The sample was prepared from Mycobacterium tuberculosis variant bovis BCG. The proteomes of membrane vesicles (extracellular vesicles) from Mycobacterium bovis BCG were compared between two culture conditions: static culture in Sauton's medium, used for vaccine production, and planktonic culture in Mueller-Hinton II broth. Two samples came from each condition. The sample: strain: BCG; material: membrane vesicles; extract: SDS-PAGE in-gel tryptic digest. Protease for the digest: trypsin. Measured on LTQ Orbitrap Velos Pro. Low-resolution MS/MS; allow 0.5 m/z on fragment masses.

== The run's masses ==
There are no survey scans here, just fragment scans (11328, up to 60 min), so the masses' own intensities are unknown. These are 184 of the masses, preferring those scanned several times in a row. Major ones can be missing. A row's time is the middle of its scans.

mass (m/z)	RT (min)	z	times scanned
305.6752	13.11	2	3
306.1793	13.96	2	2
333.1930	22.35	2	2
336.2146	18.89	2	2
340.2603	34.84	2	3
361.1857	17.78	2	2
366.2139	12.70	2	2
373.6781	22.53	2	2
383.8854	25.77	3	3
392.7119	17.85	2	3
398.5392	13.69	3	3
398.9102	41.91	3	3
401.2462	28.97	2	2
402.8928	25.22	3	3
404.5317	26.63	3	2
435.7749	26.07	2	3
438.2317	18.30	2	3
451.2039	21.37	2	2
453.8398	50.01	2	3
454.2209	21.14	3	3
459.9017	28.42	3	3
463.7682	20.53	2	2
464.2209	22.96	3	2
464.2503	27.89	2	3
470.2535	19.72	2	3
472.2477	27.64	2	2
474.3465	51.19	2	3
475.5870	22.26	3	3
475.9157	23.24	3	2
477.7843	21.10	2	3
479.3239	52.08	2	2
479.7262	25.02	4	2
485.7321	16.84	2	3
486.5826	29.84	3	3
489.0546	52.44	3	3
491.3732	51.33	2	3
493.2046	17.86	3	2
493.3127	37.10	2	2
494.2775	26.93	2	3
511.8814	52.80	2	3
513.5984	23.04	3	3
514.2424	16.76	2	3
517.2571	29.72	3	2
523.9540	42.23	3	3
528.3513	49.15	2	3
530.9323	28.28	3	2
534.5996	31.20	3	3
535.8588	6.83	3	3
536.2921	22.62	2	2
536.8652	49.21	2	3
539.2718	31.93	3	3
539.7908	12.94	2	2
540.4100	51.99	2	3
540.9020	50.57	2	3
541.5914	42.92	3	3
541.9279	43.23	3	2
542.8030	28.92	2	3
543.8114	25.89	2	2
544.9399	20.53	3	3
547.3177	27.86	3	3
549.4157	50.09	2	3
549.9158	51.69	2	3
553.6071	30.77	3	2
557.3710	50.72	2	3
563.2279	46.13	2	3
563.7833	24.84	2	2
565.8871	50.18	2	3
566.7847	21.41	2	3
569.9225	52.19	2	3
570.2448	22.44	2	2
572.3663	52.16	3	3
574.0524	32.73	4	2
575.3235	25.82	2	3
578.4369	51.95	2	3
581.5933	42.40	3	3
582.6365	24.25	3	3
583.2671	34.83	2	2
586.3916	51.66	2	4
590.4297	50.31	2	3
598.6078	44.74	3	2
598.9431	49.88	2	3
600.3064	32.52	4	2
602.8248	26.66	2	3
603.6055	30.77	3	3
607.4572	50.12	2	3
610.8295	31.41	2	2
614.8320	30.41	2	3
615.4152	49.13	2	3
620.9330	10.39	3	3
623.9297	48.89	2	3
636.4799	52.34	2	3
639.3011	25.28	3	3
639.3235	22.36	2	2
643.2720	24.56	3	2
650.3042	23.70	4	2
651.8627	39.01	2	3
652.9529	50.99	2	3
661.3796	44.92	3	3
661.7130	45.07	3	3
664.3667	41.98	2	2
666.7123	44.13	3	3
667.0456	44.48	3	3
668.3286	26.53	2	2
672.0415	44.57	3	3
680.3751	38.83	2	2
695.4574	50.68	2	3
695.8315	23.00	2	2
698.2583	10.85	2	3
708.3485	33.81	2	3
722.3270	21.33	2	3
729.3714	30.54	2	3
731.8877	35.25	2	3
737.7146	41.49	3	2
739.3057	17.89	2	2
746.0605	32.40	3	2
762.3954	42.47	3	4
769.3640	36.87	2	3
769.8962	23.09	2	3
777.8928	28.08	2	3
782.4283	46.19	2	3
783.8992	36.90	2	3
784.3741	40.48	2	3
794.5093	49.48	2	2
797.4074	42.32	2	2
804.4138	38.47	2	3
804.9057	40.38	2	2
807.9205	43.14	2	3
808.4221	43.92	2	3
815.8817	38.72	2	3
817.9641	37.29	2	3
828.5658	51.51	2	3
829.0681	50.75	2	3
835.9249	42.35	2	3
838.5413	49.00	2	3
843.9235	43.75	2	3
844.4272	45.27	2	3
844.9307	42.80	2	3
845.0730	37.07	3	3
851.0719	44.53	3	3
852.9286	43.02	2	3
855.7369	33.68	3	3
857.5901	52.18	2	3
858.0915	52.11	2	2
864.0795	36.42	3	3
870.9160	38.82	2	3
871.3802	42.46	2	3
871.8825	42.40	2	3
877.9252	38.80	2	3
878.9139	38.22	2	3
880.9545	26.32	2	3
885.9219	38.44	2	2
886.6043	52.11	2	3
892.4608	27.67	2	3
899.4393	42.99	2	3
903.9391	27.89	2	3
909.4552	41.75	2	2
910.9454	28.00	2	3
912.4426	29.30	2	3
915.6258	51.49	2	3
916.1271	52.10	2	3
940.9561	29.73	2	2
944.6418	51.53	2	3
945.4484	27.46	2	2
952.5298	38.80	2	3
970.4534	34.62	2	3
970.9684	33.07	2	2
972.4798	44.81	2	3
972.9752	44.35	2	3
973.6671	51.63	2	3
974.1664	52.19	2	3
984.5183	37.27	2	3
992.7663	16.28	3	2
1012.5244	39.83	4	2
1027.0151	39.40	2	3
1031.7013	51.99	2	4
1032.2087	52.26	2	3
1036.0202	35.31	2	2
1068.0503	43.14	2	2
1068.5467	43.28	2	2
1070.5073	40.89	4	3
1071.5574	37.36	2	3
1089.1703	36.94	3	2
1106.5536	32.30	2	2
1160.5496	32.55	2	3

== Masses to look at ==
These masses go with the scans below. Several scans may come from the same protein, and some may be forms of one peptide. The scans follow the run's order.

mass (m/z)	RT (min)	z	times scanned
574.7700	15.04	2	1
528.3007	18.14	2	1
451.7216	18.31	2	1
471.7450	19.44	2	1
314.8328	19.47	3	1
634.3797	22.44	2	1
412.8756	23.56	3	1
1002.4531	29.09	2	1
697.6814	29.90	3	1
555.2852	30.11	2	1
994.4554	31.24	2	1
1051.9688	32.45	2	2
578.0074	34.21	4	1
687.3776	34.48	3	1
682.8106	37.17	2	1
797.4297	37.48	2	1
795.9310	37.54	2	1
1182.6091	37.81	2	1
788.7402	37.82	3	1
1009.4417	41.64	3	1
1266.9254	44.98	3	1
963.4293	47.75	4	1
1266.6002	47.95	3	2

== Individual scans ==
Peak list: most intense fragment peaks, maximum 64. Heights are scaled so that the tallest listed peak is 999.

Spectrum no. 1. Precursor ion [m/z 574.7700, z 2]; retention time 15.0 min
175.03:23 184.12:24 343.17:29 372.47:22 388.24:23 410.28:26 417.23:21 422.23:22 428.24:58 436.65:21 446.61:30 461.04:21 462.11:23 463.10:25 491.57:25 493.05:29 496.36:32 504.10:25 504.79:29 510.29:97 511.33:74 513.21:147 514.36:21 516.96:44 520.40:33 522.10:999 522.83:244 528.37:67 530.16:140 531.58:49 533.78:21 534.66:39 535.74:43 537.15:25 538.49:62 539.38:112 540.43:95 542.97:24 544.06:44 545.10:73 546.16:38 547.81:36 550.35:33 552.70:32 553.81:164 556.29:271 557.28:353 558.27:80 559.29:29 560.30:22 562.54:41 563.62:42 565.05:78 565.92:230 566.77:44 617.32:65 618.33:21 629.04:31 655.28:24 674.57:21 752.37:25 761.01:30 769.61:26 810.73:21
Annotated peaks: nothing assigned
Peptide call: none found

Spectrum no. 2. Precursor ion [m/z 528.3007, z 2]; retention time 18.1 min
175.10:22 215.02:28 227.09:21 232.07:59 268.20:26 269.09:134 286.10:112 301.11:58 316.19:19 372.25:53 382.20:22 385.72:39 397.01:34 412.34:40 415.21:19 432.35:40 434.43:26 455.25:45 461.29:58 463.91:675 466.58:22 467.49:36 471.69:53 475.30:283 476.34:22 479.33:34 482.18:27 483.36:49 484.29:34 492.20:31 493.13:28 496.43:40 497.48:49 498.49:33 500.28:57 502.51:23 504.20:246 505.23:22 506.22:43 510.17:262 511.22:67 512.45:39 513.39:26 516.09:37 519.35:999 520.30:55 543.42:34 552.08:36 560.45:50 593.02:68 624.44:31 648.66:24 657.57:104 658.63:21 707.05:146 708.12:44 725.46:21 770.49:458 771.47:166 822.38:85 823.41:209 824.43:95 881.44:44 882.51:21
Annotated peaks: 175.10 [y1] | 232.07 [y2] | 268.20 [b2-H2O] | 269.09 [b2-NH3] | 286.10 [b2] | 415.21 [y4-NH3] | 463.91 [y8(2+)] | 479.33 [b4-NH3] | 519.35 [precursor-H2O(2+)] | 624.44 [b5] | 725.46 [b6] | 770.49 [y7] | 771.47 [y7 iso1] | 881.44 [b8] | 882.51 [b8 iso1]
Peptide call: ERPIQTVGR
Match confidence: confident, 99%
From: Small ribosomal subunit protein uS9 (rpsI, P9WH25)

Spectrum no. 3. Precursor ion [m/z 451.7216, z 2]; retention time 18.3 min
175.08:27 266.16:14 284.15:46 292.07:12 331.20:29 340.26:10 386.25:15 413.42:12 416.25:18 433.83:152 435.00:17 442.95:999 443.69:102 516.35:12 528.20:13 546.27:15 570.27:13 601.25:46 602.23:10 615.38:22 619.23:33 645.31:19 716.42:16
Annotated peaks: 284.15 [y2] | 442.95 [precursor-H2O(2+)] | 443.69 [precursor-NH3(2+)] | 601.25 [b5-H2O] | 619.23 [b5]
Peptide call: QEVFDHK
Match confidence: confident, 98%
From: Acyltransferase (ERS027646_02175, A0A655AFC1)

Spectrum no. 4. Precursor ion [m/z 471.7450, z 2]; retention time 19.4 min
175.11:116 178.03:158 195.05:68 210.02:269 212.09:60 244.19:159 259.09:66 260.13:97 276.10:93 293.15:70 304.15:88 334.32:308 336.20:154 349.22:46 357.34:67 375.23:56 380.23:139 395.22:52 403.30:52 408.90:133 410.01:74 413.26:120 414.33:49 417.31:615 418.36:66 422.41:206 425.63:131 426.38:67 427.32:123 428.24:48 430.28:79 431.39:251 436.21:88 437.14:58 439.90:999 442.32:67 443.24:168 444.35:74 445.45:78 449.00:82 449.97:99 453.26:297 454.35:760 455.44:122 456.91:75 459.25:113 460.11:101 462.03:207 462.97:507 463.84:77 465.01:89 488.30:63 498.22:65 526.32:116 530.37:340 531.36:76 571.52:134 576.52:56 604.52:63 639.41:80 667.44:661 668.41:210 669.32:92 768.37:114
Annotated peaks: 175.11 [y1] | 259.09 [b2-NH3] | 276.10 [b2] | 304.15 [y2] | 334.32 [y5(2+)] | 395.22 [b3-H2O] | 413.26 [b3] | 417.31 [y3] | 418.36 [y3 iso1] | 462.97 [precursor-H2O(2+)] | 526.32 [b4] | 530.37 [y4] | 531.36 [y4 iso1] | 639.41 [b5] | 667.44 [y5] | 668.41 [y5 iso1] | 768.37 [b6]
Peptide call: M[+15.9949]QHLLER
Match confidence: confident, 98%
From: Acyltransferase (ERS027646_02175, A0A655AFC1)

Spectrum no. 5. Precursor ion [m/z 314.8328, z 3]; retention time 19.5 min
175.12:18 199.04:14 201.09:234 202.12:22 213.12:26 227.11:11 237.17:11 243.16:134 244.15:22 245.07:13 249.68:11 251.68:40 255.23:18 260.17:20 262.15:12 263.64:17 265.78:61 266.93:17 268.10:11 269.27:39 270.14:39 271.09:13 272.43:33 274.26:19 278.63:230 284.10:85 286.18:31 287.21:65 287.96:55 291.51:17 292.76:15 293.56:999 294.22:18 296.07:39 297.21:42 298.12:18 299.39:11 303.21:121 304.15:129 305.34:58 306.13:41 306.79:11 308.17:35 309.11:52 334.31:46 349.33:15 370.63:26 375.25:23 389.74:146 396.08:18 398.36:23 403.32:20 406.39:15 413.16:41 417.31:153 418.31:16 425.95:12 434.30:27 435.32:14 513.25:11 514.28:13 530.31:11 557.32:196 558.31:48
Same neutral mass as scan 4, at another charge and at about the same time. The peaks in common include that scan's b3, y2, y3 and y5(2+).
Annotated peaks: 286.18 [y2-H2O] | 304.15 [y2] | 334.31 [y5(2+)] | 398.36 [y6(2+)] | 413.16 [b3] | 417.31 [y3] | 418.31 [y3 iso1]
Peptide call: M[+15.9949]QHLLER
Match confidence: confident, 99%
From: Acyltransferase (ERS027646_02175, A0A655AFC1)

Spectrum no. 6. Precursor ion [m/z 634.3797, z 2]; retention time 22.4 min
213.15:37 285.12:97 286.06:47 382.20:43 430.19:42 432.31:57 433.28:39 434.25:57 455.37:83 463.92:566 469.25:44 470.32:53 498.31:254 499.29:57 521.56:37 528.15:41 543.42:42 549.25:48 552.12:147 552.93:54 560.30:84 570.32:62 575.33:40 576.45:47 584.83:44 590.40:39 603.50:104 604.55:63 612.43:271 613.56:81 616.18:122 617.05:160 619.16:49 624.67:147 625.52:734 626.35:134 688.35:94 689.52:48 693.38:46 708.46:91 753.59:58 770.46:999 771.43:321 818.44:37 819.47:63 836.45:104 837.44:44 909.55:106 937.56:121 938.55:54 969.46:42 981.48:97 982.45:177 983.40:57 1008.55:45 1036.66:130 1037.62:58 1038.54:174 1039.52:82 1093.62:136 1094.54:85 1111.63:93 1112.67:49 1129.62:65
Against scan 2, this peptide measures about 212.16 Da heavier. Recurring here: that scan's y7 and y8(2+). Shifted by that mass: scan 2's b2 to 498.31 (b4 here), b5 to 836.45 (b7 here), b6 to 937.56 (b8 here), b8 to 1093.62 (b10 here).
Annotated peaks: 213.15 [b2] | 432.31 [y4] | 463.92 [y8(2+)] | 470.32 [a4] | 498.31 [b4] | 499.29 [b4 iso1] | 560.30 [y5] | 584.83 [y10(2+)] | 625.52 [precursor-H2O(2+)] | 708.46 [b6] | 770.46 [y7] | 771.43 [y7 iso1] | 818.44 [b7-H2O] | 819.47 [b7-NH3] | 836.45 [b7] | 837.44 [b7 iso1] | 909.55 [y8-NH3 or a8] | 937.56 [b8] | 938.55 [b8 iso1] | 1036.66 [b9] | 1038.54 [y9-NH3] | 1039.52 [y9-NH3 iso1] | 1093.62 [b10] | 1094.54 [b10 iso1]
Peptide call: VLERPIQTVGR
Match confidence: confident, 99%
From: Small ribosomal subunit protein uS9 (rpsI, P9WH25)

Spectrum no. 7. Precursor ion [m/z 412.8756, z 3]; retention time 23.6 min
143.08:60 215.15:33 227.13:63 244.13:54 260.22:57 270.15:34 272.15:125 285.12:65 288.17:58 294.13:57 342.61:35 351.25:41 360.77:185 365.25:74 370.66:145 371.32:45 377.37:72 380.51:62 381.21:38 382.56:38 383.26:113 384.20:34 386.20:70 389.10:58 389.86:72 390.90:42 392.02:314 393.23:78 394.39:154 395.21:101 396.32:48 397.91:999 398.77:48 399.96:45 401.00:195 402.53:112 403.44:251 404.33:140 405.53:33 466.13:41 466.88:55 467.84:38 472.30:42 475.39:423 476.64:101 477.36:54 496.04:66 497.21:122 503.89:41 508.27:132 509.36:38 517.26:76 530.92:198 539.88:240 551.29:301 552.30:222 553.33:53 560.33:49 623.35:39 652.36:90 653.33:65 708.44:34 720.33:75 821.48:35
Annotated peaks: 270.15 [b2-H2O] | 288.17 [b2] | 294.13 [y2] | 360.77 [y6(2+)] | 365.25 [b6(2+)] | 472.30 [b8(2+)] | 475.39 [y8(2+)] | 508.27 [y4] | 509.36 [y4 iso1] | 517.26 [b4] | 530.92 [y9-H2O(2+)] | 539.88 [y9(2+)] | 623.35 [y5] | 720.33 [y6] | 821.48 [y7]
Peptide call: [+57.0215]-TEKTPDDVFK
Match confidence: leaning, 75%
Close rivals: TE[+57.0215]KTPDDVFK - doubtful, 5%
The peaks do not settle the modification site.
From: Glutamine synthetase (glnA1, P9WN39)

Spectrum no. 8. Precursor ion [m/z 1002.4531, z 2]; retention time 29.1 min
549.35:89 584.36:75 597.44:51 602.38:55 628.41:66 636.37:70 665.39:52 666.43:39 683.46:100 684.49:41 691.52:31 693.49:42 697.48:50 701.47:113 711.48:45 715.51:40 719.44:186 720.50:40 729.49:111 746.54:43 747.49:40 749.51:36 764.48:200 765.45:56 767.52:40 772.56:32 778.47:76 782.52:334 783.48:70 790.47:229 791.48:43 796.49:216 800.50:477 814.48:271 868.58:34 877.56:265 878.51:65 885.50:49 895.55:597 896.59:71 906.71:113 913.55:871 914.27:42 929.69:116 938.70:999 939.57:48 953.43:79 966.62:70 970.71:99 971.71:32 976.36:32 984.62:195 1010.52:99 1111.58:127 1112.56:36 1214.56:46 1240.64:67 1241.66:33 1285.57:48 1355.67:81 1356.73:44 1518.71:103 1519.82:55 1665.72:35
Annotated peaks: 549.35 [y5] | 701.47 [y7-H2O] | 719.44 [y7] | 720.50 [y7 iso1] | 764.48 [b7] | 765.45 [b7 iso1] | 790.47 [y8] | 791.48 [y8 iso1] | 929.69 [y17-H2O(2+)] | 938.70 [y17(2+)] | 953.43 [y9] | 976.36 [b9-H2O] | 1010.52 [y10] | 1111.58 [y11] | 1112.56 [y11 iso1] | 1214.56 [b11] | 1240.64 [y12] | 1241.66 [y12 iso1] | 1285.57 [b12] | 1355.67 [y13] | 1356.73 [y13 iso1] | 1518.71 [y14] | 1519.82 [y14 iso1] | 1665.72 [y15]
Peptide call: GAPLM[+15.9949]YDETGYAGLSDTAR
Match confidence: confident, 99%
From: Glutamine synthetase (glnA1, P9WN39)

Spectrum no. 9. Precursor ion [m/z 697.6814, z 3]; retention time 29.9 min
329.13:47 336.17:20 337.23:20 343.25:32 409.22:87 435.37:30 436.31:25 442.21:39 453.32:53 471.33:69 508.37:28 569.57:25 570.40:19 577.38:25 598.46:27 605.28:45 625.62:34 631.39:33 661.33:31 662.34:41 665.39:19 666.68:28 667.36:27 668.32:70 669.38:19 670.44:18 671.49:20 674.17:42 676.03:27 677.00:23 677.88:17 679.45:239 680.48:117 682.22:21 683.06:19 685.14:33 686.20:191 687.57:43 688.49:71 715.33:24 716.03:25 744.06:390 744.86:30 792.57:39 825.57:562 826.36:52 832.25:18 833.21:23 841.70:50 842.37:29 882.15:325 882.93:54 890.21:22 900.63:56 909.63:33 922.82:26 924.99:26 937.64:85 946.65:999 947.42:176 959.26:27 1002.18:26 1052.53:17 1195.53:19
Annotated peaks: 329.13 [b3] | 409.22 [y3] | 442.21 [b4] | 508.37 [y4] | 598.46 [y10(2+)] | 605.28 [b5] | 662.34 [b6] | 715.33 [y12(2+)] | 744.06 [y13(2+)] | 825.57 [y14(2+)] | 882.15 [y15(2+)] | 937.64 [y16-H2O(2+)] | 946.65 [y16(2+)] | 1195.53 [y10]
Peptide call: AQELYGPHPAGEFWVPHR
Match confidence: confident, 99%
From: Acyltransferase (ERS027646_02175, A0A655AFC1)

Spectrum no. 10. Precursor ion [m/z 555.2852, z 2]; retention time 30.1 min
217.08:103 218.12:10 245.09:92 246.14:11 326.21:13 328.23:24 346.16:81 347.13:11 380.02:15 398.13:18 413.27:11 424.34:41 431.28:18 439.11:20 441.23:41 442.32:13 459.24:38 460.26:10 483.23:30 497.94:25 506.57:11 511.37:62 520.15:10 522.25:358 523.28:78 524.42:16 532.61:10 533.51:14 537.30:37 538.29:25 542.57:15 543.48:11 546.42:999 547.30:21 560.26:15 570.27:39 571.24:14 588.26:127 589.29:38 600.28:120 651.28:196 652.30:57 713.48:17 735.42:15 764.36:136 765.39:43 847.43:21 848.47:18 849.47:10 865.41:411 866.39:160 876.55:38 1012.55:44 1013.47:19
Annotated peaks: 217.08 [a2] | 245.09 [b2] | 328.23 [b3-H2O] | 346.16 [b3] | 424.34 [y7-H2O(2+)] | 441.23 [b4-H2O] | 442.32 [b4-H2O iso1] | 459.24 [b4] | 460.26 [b4 iso1] | 522.25 [y4] | 523.28 [y4 iso1] | 546.42 [precursor-H2O(2+)] | 570.27 [b5-H2O] | 571.24 [b5-H2O iso1] | 588.26 [b5] | 589.29 [b5 iso1] | 651.28 [y5] | 652.30 [y5 iso1] | 764.36 [y6] | 765.39 [y6 iso1] | 847.43 [y7-H2O] | 865.41 [y7] | 866.39 [y7 iso1] | 1012.55 [y8] | 1013.47 [y8 iso1]
Peptide call: PFTLEPYSR
Match confidence: confident, 99%
From: Glutamine synthetase (glnA1, P9WN39)

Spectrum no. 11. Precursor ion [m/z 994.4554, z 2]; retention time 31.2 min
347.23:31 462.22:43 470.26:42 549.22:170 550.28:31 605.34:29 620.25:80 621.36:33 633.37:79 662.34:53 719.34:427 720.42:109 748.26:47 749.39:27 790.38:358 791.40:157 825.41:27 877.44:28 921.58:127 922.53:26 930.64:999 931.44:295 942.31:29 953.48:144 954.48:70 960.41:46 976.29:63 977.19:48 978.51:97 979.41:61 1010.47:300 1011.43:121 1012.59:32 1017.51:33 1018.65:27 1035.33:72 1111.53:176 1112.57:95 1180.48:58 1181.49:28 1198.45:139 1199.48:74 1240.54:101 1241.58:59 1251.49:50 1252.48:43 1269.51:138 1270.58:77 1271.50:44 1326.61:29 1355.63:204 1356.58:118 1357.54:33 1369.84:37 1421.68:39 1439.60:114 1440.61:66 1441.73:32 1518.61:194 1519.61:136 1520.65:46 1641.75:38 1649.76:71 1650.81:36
Relative to scan 8, this peptide measures about 16.00 Da lighter. The peaks in common include scan 8's y7, y8, y9, y10, y11, y12, y13 and y14. Shifted by that mass, divided by the ion's charge: that scan's b7 to 748.26, b11 to 1198.45, b12 to 1269.51, y15 to 1649.76, y17(2+) to 930.64.
Annotated peaks: 347.23 [y3] | 462.22 [y4] | 470.26 [b5] | 549.22 [y5] | 550.28 [y5 iso1] | 605.34 [a6] | 633.37 [b6] | 662.34 [y6] | 719.34 [y7] | 720.42 [y7 iso1] | 748.26 [b7] | 749.39 [b7 iso1] | 790.38 [y8] | 791.40 [y8 iso1] | 825.41 [y15(2+)] | 877.44 [b8] | 921.58 [y17-H2O(2+)] | 930.64 [y17(2+)] | 953.48 [y9] | 954.48 [y9 iso1] | 960.41 [b9-H2O] | 978.51 [b9] | 979.41 [b9 iso1] | 1010.47 [y10] | 1011.43 [y10 iso1] | 1017.51 [b10-H2O] | 1035.33 [b10] | 1111.53 [y11] | 1112.57 [y11 iso1] | 1180.48 [b11-H2O] | 1198.45 [b11] | 1199.48 [b11 iso1] | 1240.54 [y12] | 1251.49 [b12-H2O] | 1252.48 [b12-H2O iso1] | 1269.51 [b12] | 1270.58 [b12 iso1] | 1326.61 [b13] | 1355.63 [y13] | 1356.58 [y13 iso1] | 1421.68 [b14-H2O] | 1439.60 [b14] | 1440.61 [b14 iso1] | 1518.61 [y14] | 1519.61 [y14 iso1] | 1641.75 [b16] | 1649.76 [y15] | 1650.81 [y15 iso1]
Peptide call: GAPLMYDETGYAGLSDTAR
Match confidence: confident, 99%
From: Glutamine synthetase (glnA1, P9WN39)

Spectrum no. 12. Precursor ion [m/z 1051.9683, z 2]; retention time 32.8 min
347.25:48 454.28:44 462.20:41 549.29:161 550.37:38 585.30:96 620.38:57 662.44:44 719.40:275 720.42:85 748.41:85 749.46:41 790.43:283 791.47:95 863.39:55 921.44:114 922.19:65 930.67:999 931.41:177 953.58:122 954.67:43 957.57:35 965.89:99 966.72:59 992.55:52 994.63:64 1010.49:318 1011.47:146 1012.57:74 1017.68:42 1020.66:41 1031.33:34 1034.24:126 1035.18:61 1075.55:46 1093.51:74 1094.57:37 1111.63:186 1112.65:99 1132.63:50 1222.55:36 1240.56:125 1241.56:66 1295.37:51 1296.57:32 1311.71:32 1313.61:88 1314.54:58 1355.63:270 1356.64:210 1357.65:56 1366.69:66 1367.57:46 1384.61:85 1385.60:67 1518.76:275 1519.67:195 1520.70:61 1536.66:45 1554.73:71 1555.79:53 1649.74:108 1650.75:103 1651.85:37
Compared with scan 11, this peptide measures about 115.03 Da heavier. Recurring here: that scan's y9, y10, y11, y12, y13, y14, y15 and y17(2+). Shifted by that mass: scan 11's b5 to 585.30 (b6 here), b6 to 748.41 (b7 here), b7 to 863.39 (b8 here), b11 to 1313.61 (b12 here), b12 to 1384.61 (b13 here).
Annotated peaks: 347.25 [y3] | 454.28 [b5] | 462.20 [y4] | 549.29 [y5] | 550.37 [y5 iso1] | 585.30 [b6] | 662.44 [y6] | 719.40 [y7] | 748.41 [b7] | 749.46 [b7 iso1] | 790.43 [y8] | 791.47 [y8 iso1] | 863.39 [b8] | 921.44 [y17-H2O(2+)] | 930.67 [y17(2+)] | 953.58 [y9] | 954.67 [y9 iso1] | 965.89 [y18(2+)] | 994.63 [y19(2+)] | 1010.49 [y10] | 1011.47 [y10 iso1] | 1075.55 [b10-H2O] | 1111.63 [y11] | 1112.65 [y11 iso1] | 1132.63 [b11-H2O] | 1222.55 [y12-H2O] | 1240.56 [y12] | 1241.56 [y12 iso1] | 1313.61 [b12] | 1314.54 [b12 iso1] | 1355.63 [y13] | 1356.64 [y13 iso1] | 1366.69 [b13-H2O] | 1384.61 [b13] | 1385.60 [b13 iso1] | 1518.76 [y14] | 1519.67 [y14 iso1] | 1536.66 [b15-H2O] | 1554.73 [b15] | 1555.79 [b15 iso1] | 1649.74 [y15] | 1650.75 [y15 iso1]
Peptide call: DGAPLMYDETGYAGLSDTAR
Match confidence: confident, 99%
From: Glutamine synthetase (glnA1, P9WN39)

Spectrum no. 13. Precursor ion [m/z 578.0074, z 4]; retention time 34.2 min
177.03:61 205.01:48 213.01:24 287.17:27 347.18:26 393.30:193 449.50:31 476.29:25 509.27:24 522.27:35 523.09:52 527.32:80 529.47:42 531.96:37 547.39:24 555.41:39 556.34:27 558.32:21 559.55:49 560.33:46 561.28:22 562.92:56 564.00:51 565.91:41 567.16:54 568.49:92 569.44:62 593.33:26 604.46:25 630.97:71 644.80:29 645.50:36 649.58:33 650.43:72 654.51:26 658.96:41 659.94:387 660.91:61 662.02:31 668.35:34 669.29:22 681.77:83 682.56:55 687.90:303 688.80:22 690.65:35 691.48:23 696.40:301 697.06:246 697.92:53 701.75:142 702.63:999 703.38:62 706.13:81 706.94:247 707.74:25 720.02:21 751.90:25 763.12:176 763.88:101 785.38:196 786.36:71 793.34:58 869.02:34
Annotated peaks: 205.01 [b2] | 347.18 [y3] | 393.30 [y7(2+)] | 476.29 [y4] | 562.92 [y10(2+)] | 659.94 [y17(3+)] | 702.63 [y18(3+)] | 706.13 [b12(2+)] | 763.12 [b13(2+)] | 785.38 [y7] | 786.36 [y7 iso1]
Peptide call: GFQSIHESDMLLLPDPETAR + an iron(III) ion in place of three protons (+52.911 Da) (site open)
Match confidence: fairly confident, 90%
From: Glutamine synthetase (glnA1, P9WN39)

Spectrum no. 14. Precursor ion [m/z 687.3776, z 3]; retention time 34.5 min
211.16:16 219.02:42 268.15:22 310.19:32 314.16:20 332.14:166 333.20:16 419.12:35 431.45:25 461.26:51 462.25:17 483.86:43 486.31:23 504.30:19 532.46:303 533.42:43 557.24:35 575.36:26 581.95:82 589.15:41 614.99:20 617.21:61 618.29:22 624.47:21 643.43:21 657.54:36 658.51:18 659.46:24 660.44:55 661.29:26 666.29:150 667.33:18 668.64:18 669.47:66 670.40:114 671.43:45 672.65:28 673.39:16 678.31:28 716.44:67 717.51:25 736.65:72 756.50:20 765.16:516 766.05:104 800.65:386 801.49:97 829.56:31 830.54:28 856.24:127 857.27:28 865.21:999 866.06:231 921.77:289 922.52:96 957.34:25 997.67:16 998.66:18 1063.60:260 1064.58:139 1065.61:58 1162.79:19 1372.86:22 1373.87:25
Annotated peaks: 219.02 [b2] | 332.14 [b3] | 461.26 [b4] | 462.25 [b4 iso1] | 483.86 [y8(2+)] | 532.46 [y9(2+)] | 581.95 [y10(2+)] | 589.15 [b6] | 617.21 [y5] | 618.29 [y5 iso1] | 670.40 [b7-H2O] | 671.43 [b7-H2O iso1] | 716.44 [y6] | 717.51 [y6 iso1] | 736.65 [y13(2+)] | 765.16 [y14(2+)] | 800.65 [y15(2+)] | 829.56 [y7] | 856.24 [y16-H2O(2+)] | 865.21 [y16(2+)] | 921.77 [y17(2+)] | 957.34 [y18(2+)] | 1063.60 [y9] | 1064.58 [y9 iso1] | 1372.86 [y12]
Peptide call: M[+15.9949]AIEAGVPIVPHIVWGAQR
Match confidence: confident, 99%
From: Acyltransferase (ERS027646_02175, A0A655AFC1)

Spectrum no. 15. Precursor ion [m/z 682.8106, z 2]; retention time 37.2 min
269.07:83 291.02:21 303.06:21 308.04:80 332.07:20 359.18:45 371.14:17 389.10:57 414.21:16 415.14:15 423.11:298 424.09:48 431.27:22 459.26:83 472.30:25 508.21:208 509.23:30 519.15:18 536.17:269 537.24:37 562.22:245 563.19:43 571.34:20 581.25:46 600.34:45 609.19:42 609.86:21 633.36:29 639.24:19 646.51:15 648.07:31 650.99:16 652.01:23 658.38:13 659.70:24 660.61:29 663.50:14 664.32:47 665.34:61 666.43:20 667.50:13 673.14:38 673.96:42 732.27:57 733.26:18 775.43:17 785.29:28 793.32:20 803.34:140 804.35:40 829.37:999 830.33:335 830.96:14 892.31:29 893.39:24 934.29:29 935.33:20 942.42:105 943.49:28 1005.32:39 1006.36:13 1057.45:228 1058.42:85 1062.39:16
Annotated peaks: 303.06 [y2] | 308.04 [b2] | 423.11 [b3] | 424.09 [b3 iso1] | 431.27 [y3] | 508.21 [a4] | 536.17 [b4] | 537.24 [b4 iso1] | 562.22 [y4] | 563.19 [y4 iso1] | 609.19 [y10(2+)] | 633.36 [b5] | 732.27 [y6] | 733.26 [y6 iso1] | 785.29 [b7-H2O] | 803.34 [b7] | 804.35 [b7 iso1] | 829.37 [y7] | 830.33 [y7 iso1] | 934.29 [b8] | 935.33 [b8 iso1] | 942.42 [y8] | 943.49 [y8 iso1] | 1057.45 [y9] | 1058.42 [y9 iso1] | 1062.39 [b9]
Peptide call: FC[+57.0215]DLPGIMQHF
Match confidence: confident, 99%
From: Glutamine synthetase (glnA1, P9WN39)

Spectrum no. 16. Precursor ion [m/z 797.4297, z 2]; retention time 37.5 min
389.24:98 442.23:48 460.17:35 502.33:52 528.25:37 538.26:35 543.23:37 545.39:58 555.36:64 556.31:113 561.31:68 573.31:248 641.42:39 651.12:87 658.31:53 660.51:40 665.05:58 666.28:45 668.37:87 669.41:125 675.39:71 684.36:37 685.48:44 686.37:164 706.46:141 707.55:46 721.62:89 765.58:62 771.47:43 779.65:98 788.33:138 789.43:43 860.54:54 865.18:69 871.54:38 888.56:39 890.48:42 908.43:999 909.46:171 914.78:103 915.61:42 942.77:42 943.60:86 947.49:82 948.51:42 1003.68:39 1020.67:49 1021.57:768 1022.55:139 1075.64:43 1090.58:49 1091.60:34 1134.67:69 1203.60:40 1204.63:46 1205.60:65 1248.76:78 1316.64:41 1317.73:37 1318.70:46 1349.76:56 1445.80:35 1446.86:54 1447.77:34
Annotated peaks: 389.24 [y3] | 442.23 [b4-H2O] | 460.17 [b4] | 502.33 [y4] | 545.39 [a5] | 555.36 [b5-H2O] | 556.31 [b5-NH3] | 573.31 [b5] | 658.31 [a6] | 668.37 [b6-H2O] | 669.41 [b6-NH3] | 675.39 [y12(2+)] | 686.37 [b6] | 706.46 [y6] | 707.55 [y6 iso1] | 788.33 [precursor-H2O(2+)] | 888.56 [b8] | 890.48 [y8-H2O] | 908.43 [y8] | 909.46 [y8 iso1] | 1021.57 [y9] | 1022.55 [y9 iso1] | 1134.67 [y10] | 1205.60 [b11] | 1248.76 [y11] | 1318.70 [b12] | 1349.76 [y12] | 1445.80 [y13-NH3] | 1447.77 [b13]
Peptide call: MLTNLIN[+0.9840]SGFILEK
Match confidence: fairly confident, 95%
From: Glutamine synthetase (glnA1, P9WN39)

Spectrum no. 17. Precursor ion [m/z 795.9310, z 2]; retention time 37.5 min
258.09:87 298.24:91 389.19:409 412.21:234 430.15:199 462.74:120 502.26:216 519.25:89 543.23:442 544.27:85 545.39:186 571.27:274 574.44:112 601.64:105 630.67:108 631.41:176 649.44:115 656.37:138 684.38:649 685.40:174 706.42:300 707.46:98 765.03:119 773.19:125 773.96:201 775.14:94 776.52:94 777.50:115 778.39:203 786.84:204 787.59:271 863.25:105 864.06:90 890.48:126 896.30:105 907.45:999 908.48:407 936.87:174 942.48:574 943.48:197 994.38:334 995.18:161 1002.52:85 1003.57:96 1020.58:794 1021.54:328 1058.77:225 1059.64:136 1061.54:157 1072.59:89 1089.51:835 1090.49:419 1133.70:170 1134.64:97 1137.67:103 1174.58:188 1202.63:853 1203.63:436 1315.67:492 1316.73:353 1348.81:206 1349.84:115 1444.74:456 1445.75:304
Relative to scan 16, the neutral mass is about 3.00 Da lighter. Shared peaks include that scan's y3, y4 and y6.
Annotated peaks: 258.09 [y2-H2O] | 389.19 [y3] | 430.15 [a4] | 502.26 [y4] | 543.23 [a5] | 571.27 [b5] | 631.41 [y5-H2O] | 649.44 [y5] | 656.37 [a6] | 684.38 [b6] | 685.40 [b6 iso1] | 706.42 [y6] | 707.46 [y6 iso1] | 786.84 [precursor-H2O(2+)] | 890.48 [y8-NH3] | 907.45 [y8] | 908.48 [y8 iso1] | 942.48 [b9] | 943.48 [b9 iso1] | 1002.52 [y9-H2O] | 1003.57 [y9-NH3] | 1020.58 [y9] | 1021.54 [y9 iso1] | 1061.54 [a10] | 1072.59 [b10-NH3] | 1089.51 [b10] | 1090.49 [b10 iso1] | 1133.70 [y10] | 1134.64 [y10 iso1] | 1174.58 [a11] | 1202.63 [b11] | 1203.63 [b11 iso1] | 1315.67 [b12] | 1316.73 [b12 iso1] | 1444.74 [b13] | 1445.75 [b13 iso1]
Peptide call: M[+15.9949]LT[-18.0106]NLINSGFILEK
Match confidence: leaning, 75%
From: Glutamine synthetase (glnA1, P9WN39), if the peptide is right

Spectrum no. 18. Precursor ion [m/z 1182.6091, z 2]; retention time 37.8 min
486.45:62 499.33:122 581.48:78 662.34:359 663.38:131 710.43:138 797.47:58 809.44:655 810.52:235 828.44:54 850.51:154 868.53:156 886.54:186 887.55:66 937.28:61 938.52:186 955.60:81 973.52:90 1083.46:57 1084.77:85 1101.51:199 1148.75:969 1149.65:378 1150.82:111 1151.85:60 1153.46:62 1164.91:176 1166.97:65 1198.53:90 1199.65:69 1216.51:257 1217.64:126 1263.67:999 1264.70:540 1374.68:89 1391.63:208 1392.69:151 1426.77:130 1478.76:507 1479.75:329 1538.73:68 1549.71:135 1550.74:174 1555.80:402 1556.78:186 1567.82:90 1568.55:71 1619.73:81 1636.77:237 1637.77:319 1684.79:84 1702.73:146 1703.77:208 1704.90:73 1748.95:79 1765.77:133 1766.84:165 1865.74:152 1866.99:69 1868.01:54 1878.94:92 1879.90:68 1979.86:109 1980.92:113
Annotated peaks: 486.45 [b5] | 499.33 [y4] | 581.48 [b6-H2O] | 662.34 [y5] | 663.38 [y5 iso1] | 710.43 [b7-H2O] | 797.47 [b8-H2O] | 809.44 [y6] | 810.52 [y6 iso1] | 868.53 [b9-H2O] | 886.54 [b9] | 887.55 [b9 iso1] | 938.52 [y7] | 955.60 [b10-H2O] | 973.52 [b10] | 1083.46 [b11-H2O] | 1101.51 [b11] | 1148.75 [y9] | 1149.65 [y9 iso1] | 1198.53 [b12-H2O] | 1216.51 [b12] | 1217.64 [b12 iso1] | 1263.67 [y10] | 1264.70 [y10 iso1] | 1374.68 [y11-NH3] | 1391.63 [y11] | 1392.69 [y11 iso1] | 1426.77 [b14] | 1478.76 [y12] | 1479.75 [y12 iso1] | 1538.73 [b15-NH3] | 1549.71 [y13] | 1555.80 [b15] | 1556.78 [b15 iso1] | 1619.73 [y14-NH3] | 1636.77 [y14] | 1684.79 [b16-H2O] | 1702.73 [b16] | 1748.95 [y15-NH3] | 1765.77 [y15] | 1766.84 [y15 iso1] | 1878.94 [y16] | 1879.90 [y16 iso1] | 1979.86 [b18] | 1980.92 [b18 iso1]
Peptide call: TGTLIIESASQDPLEFYNIPR
Match confidence: confident, 99%
From: Bacterial membrane flanked domain protein (A4S10_03425, A0A045GTV0)

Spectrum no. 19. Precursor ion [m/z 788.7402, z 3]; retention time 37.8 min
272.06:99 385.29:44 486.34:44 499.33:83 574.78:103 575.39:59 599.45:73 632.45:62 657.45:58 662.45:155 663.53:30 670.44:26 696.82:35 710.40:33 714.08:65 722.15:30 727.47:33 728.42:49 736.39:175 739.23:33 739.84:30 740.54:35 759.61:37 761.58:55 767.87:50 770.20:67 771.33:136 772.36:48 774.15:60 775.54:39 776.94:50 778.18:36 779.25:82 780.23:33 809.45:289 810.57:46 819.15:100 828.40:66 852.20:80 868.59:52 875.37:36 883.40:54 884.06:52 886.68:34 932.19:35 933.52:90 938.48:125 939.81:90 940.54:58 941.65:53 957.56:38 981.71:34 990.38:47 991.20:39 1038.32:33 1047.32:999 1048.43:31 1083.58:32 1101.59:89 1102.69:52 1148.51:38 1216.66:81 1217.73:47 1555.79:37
The same neutral mass as scan 18, in a different charge state and at about the same time. The peaks in common include that scan's b11, b12, b15, y4, y5, y6, y7 and y9.
Annotated peaks: 272.06 [y2] | 385.29 [y3] | 486.34 [b5] | 499.33 [y4] | 574.78 [y9(2+)] | 599.45 [b6] | 632.45 [y10(2+)] | 657.45 [b13(2+)] | 662.45 [y5] | 663.53 [y5 iso1] | 710.40 [b7-H2O] | 714.08 [b14(2+)] | 728.42 [b7] | 739.84 [y12(2+)] | 775.54 [y13(2+)] | 809.45 [y6] | 810.57 [y6 iso1] | 819.15 [y14(2+)] | 852.20 [b16(2+)] | 868.59 [b9-H2O] | 883.40 [y15(2+)] | 933.52 [b17(2+)] | 938.48 [y7] | 939.81 [y16(2+)] | 1047.32 [b19(2+)] | 1083.58 [b11-H2O] | 1101.59 [b11] | 1102.69 [b11 iso1] | 1148.51 [y9] | 1216.66 [b12] | 1217.73 [b12 iso1] | 1555.79 [b15]
Peptide call: TGTLIIESASQDPLEFYNIPR
Match confidence: confident, 99%
From: Bacterial membrane flanked domain protein (A4S10_03425, A0A045GTV0)

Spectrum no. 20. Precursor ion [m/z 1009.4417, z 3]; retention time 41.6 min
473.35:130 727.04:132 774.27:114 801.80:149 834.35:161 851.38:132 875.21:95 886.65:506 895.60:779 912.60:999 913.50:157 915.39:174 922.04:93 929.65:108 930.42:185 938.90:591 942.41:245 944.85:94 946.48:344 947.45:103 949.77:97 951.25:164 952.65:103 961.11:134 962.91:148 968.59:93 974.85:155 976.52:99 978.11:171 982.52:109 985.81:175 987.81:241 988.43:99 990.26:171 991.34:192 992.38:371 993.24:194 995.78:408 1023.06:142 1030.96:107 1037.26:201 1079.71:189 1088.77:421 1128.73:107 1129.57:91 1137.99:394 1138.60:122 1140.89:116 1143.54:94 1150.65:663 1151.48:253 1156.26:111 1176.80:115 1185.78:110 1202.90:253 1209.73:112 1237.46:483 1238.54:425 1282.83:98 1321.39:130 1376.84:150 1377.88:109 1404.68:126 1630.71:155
Annotated peaks: 473.35 [y4] | 774.27 [y15(2+)] | 834.35 [b8-NH3 or b15(2+)] | 851.38 [b8] | 886.65 [y17-H2O(2+)] | 895.60 [y17(2+)] | 938.90 [y18(2+)] | 946.48 [y9] | 947.45 [y9 iso1] | 961.11 [b18-H2O(2+)] | 995.78 [y19(2+)] | 1030.96 [y20(2+)] | 1079.71 [y21-H2O(2+)] | 1088.77 [y21(2+) or y11] | 1137.99 [y22(2+)] | 1150.65 [b11] | 1151.48 [b11 iso1] | 1156.26 [b22(2+)] | 1202.90 [y23(2+)] | 1237.46 [b12] | 1238.54 [b12 iso1] | 1321.39 [b26(2+)]
Peptide call: AN[-17.0265]GSFYEVDAISGWWNTGAATEADGSPNR
Match confidence: doubtful, 35%
From: Glutamine synthetase (glnA1, P9WN39), if the peptide is right

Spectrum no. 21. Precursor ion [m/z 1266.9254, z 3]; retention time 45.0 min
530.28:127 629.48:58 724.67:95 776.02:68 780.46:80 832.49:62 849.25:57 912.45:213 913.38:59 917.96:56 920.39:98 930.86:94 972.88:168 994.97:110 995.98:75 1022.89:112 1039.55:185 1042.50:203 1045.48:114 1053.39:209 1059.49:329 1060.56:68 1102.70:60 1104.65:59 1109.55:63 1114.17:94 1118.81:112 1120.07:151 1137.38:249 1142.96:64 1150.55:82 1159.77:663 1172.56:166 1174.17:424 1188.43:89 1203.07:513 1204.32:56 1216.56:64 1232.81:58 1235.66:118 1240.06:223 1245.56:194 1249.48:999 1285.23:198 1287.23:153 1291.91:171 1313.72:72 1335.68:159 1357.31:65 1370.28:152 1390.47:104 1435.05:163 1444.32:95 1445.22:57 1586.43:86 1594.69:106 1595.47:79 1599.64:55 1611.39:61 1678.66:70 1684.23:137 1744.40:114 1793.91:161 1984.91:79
Annotated peaks: 530.28 [y9(2+)] | 780.46 [y7-NH3] | 912.45 [y8] | 913.38 [y8 iso1] | 920.39 [b8] | 930.86 [b17(2+)] | 994.97 [b19(2+)] | 1042.50 [y9-NH3] | 1059.49 [y9] | 1172.56 [y10] | 1232.81 [b23(2+)] | 1245.56 [b12-NH3] | 1335.68 [y11] | 1444.32 [b26(2+)] | 1594.69 [b29(2+) or y13-NH3] | 1678.66 [y30(2+)] | 1793.91 [y15-H2O]
Peptide call: KAEN[+0.9840]YLISTGIADTAYFGAEAEFYIFDSVSFDSR
Match confidence: tentative, 40%
From: Glutamine synthetase (glnA1, P9WN39), if the peptide is right

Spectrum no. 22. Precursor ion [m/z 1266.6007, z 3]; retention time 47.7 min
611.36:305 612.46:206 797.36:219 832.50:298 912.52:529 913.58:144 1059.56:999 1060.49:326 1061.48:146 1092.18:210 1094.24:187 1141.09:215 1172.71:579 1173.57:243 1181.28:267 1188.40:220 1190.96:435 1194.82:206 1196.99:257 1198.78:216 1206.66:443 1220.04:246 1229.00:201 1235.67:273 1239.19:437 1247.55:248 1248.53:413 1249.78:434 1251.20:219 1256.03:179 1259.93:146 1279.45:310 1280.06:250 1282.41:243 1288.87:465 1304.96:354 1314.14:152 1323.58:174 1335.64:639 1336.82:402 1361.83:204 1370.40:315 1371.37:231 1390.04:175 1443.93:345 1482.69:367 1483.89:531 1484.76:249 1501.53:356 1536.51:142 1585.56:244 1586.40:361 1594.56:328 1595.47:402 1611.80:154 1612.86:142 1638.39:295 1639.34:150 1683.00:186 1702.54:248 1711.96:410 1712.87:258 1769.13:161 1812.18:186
Annotated peaks: 611.36 [y5] | 797.36 [y7] | 832.50 [b7] | 912.52 [y8] | 913.58 [y8 iso1] | 1059.56 [y9] | 1060.49 [y9 iso1] | 1094.24 [b21(2+)] | 1172.71 [y10] | 1173.57 [y10 iso1] | 1304.96 [y23(2+) or b24-H2O(2+)] | 1335.64 [y11] | 1336.82 [y11 iso1] | 1370.40 [b25(2+)] | 1390.04 [y25(2+)] | 1443.93 [b26(2+)] | 1482.69 [y12] | 1483.89 [y27(2+)] | 1501.53 [b27(2+)] | 1585.56 [b29-H2O(2+)] | 1594.56 [b29(2+)] | 1611.80 [y13] | 1612.86 [y13 iso1] | 1702.54 [b31-H2O(2+)] | 1711.96 [b16] | 1712.87 [b16 iso1] | 1769.13 [b32(2+)]
Peptide call: KAENYLISTGIADTAYFGAEAEFYIFDSVSFDSR
Match confidence: fairly confident, 90%
From: Glutamine synthetase (glnA1, P9WN39)

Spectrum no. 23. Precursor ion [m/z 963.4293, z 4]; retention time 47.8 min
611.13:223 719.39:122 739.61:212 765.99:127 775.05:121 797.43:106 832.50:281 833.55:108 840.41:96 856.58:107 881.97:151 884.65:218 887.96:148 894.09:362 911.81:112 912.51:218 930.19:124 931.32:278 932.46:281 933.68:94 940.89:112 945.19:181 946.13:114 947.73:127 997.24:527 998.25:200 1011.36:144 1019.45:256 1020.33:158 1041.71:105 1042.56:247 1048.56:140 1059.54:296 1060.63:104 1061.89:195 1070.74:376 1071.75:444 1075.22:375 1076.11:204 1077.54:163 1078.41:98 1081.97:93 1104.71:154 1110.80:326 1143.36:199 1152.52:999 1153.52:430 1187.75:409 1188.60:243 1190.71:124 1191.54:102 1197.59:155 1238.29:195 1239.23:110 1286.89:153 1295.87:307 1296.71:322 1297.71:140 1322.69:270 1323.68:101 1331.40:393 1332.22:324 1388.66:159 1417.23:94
Annotated peaks: 611.13 [y5] | 719.39 [b6] | 739.61 [b14(2+)] | 775.05 [b15(2+)] | 797.43 [y7] | 832.50 [b7] | 833.55 [b7 iso1] | 856.58 [b16(2+)] | 912.51 [y8] | 930.19 [b17(2+)] | 997.24 [y17(2+)] | 1059.54 [y9] | 1060.63 [y9 iso1] | 1070.74 [y18(2+)] | 1077.54 [b10] | 1078.41 [b10 iso1] | 1187.75 [y20(2+)] | 1190.71 [b11] | 1191.54 [b11 iso1] | 1238.29 [y21(2+)] | 1295.87 [y22(2+)] | 1331.40 [y23(2+)]
Peptide call: KAENYLISTGIADTAYFGAEAEFYIFDSVSFDSR plus an iron(III) ion in place of three protons (+52.911 Da), site not determined
Match confidence: tentative, 40%
From: Glutamine synthetase (glnA1, P9WN39), if the peptide is right

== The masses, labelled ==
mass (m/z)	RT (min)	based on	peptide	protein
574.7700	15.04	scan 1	no label	-
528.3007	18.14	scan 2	ERPIQTVGR	rpsI
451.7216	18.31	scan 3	QEVFDHK	Acyltransferase (A0A655AFC1)
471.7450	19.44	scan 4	M[+15.9949]QHLLER	Acyltransferase (A0A655AFC1)
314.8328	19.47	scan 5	M[+15.9949]QHLLER	Acyltransferase (A0A655AFC1)
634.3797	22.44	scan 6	VLERPIQTVGR	rpsI
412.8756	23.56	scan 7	[+57.0215]-TEKTPDDVFK (site uncertain)	glnA1
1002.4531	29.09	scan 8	GAPLM[+15.9949]YDETGYAGLSDTAR	glnA1
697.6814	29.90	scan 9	AQELYGPHPAGEFWVPHR	Acyltransferase (A0A655AFC1)
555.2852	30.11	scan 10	PFTLEPYSR	glnA1
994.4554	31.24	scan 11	GAPLMYDETGYAGLSDTAR	glnA1
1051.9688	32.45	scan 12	DGAPLMYDETGYAGLSDTAR	glnA1
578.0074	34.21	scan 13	GFQSIHESDMLLLPDPETAR + an iron(III) ion in place of three protons (+52.911 Da) (site open)	glnA1
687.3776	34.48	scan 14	M[+15.9949]AIEAGVPIVPHIVWGAQR	Acyltransferase (A0A655AFC1)
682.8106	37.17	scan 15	FC[+57.0215]DLPGIMQHF	glnA1
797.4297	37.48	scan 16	MLTNLIN[+0.9840]SGFILEK	glnA1
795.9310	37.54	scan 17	M[+15.9949]LT[-18.0106]NLINSGFILEK (uncertain)	glnA1, if the peptide is right
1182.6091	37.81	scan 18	TGTLIIESASQDPLEFYNIPR	Bacterial membrane flanked domain protein (A0A045GTV0)
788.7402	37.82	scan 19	TGTLIIESASQDPLEFYNIPR	Bacterial membrane flanked domain protein (A0A045GTV0)
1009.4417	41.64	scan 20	AN[-17.0265]GSFYEVDAISGWWNTGAATEADGSPNR (only a guess)	glnA1, if the peptide is right
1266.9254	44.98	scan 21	KAEN[+0.9840]YLISTGIADTAYFGAEAEFYIFDSVSFDSR (only a guess)	glnA1, if the peptide is right
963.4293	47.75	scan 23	KAENYLISTGIADTAYFGAEAEFYIFDSVSFDSR plus an iron(III) ion in place of three protons (+52.911 Da), site not determined (only a guess)	glnA1, if the peptide is right
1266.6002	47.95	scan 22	KAENYLISTGIADTAYFGAEAEFYIFDSVSFDSR	glnA1

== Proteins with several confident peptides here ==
- Scans 2 and 6: 2 peptides of Small ribosomal subunit protein uS9 (rpsI, P9WH25). These scans cover residues 22-32 of its 151 residues.
- Scans 3, 4, 5, 9 and 14: 4 peptides of Acyltransferase (ERS027646_02175, A0A655AFC1). These scans cover residues 71-77, 137-155 and 197-221 of its 259 residues.
- Scans 7, 8, 10, 11, 12, 13, 15, 16 and 22: 8 peptides of Glutamine synthetase (glnA1, P9WN39). These scans cover residues 2-11, 25-35, 60-79, 98-106, 114-147, 202-215 and 284-303 of its 478 residues. Scans 17, 20, 21 and 23 may belong here too.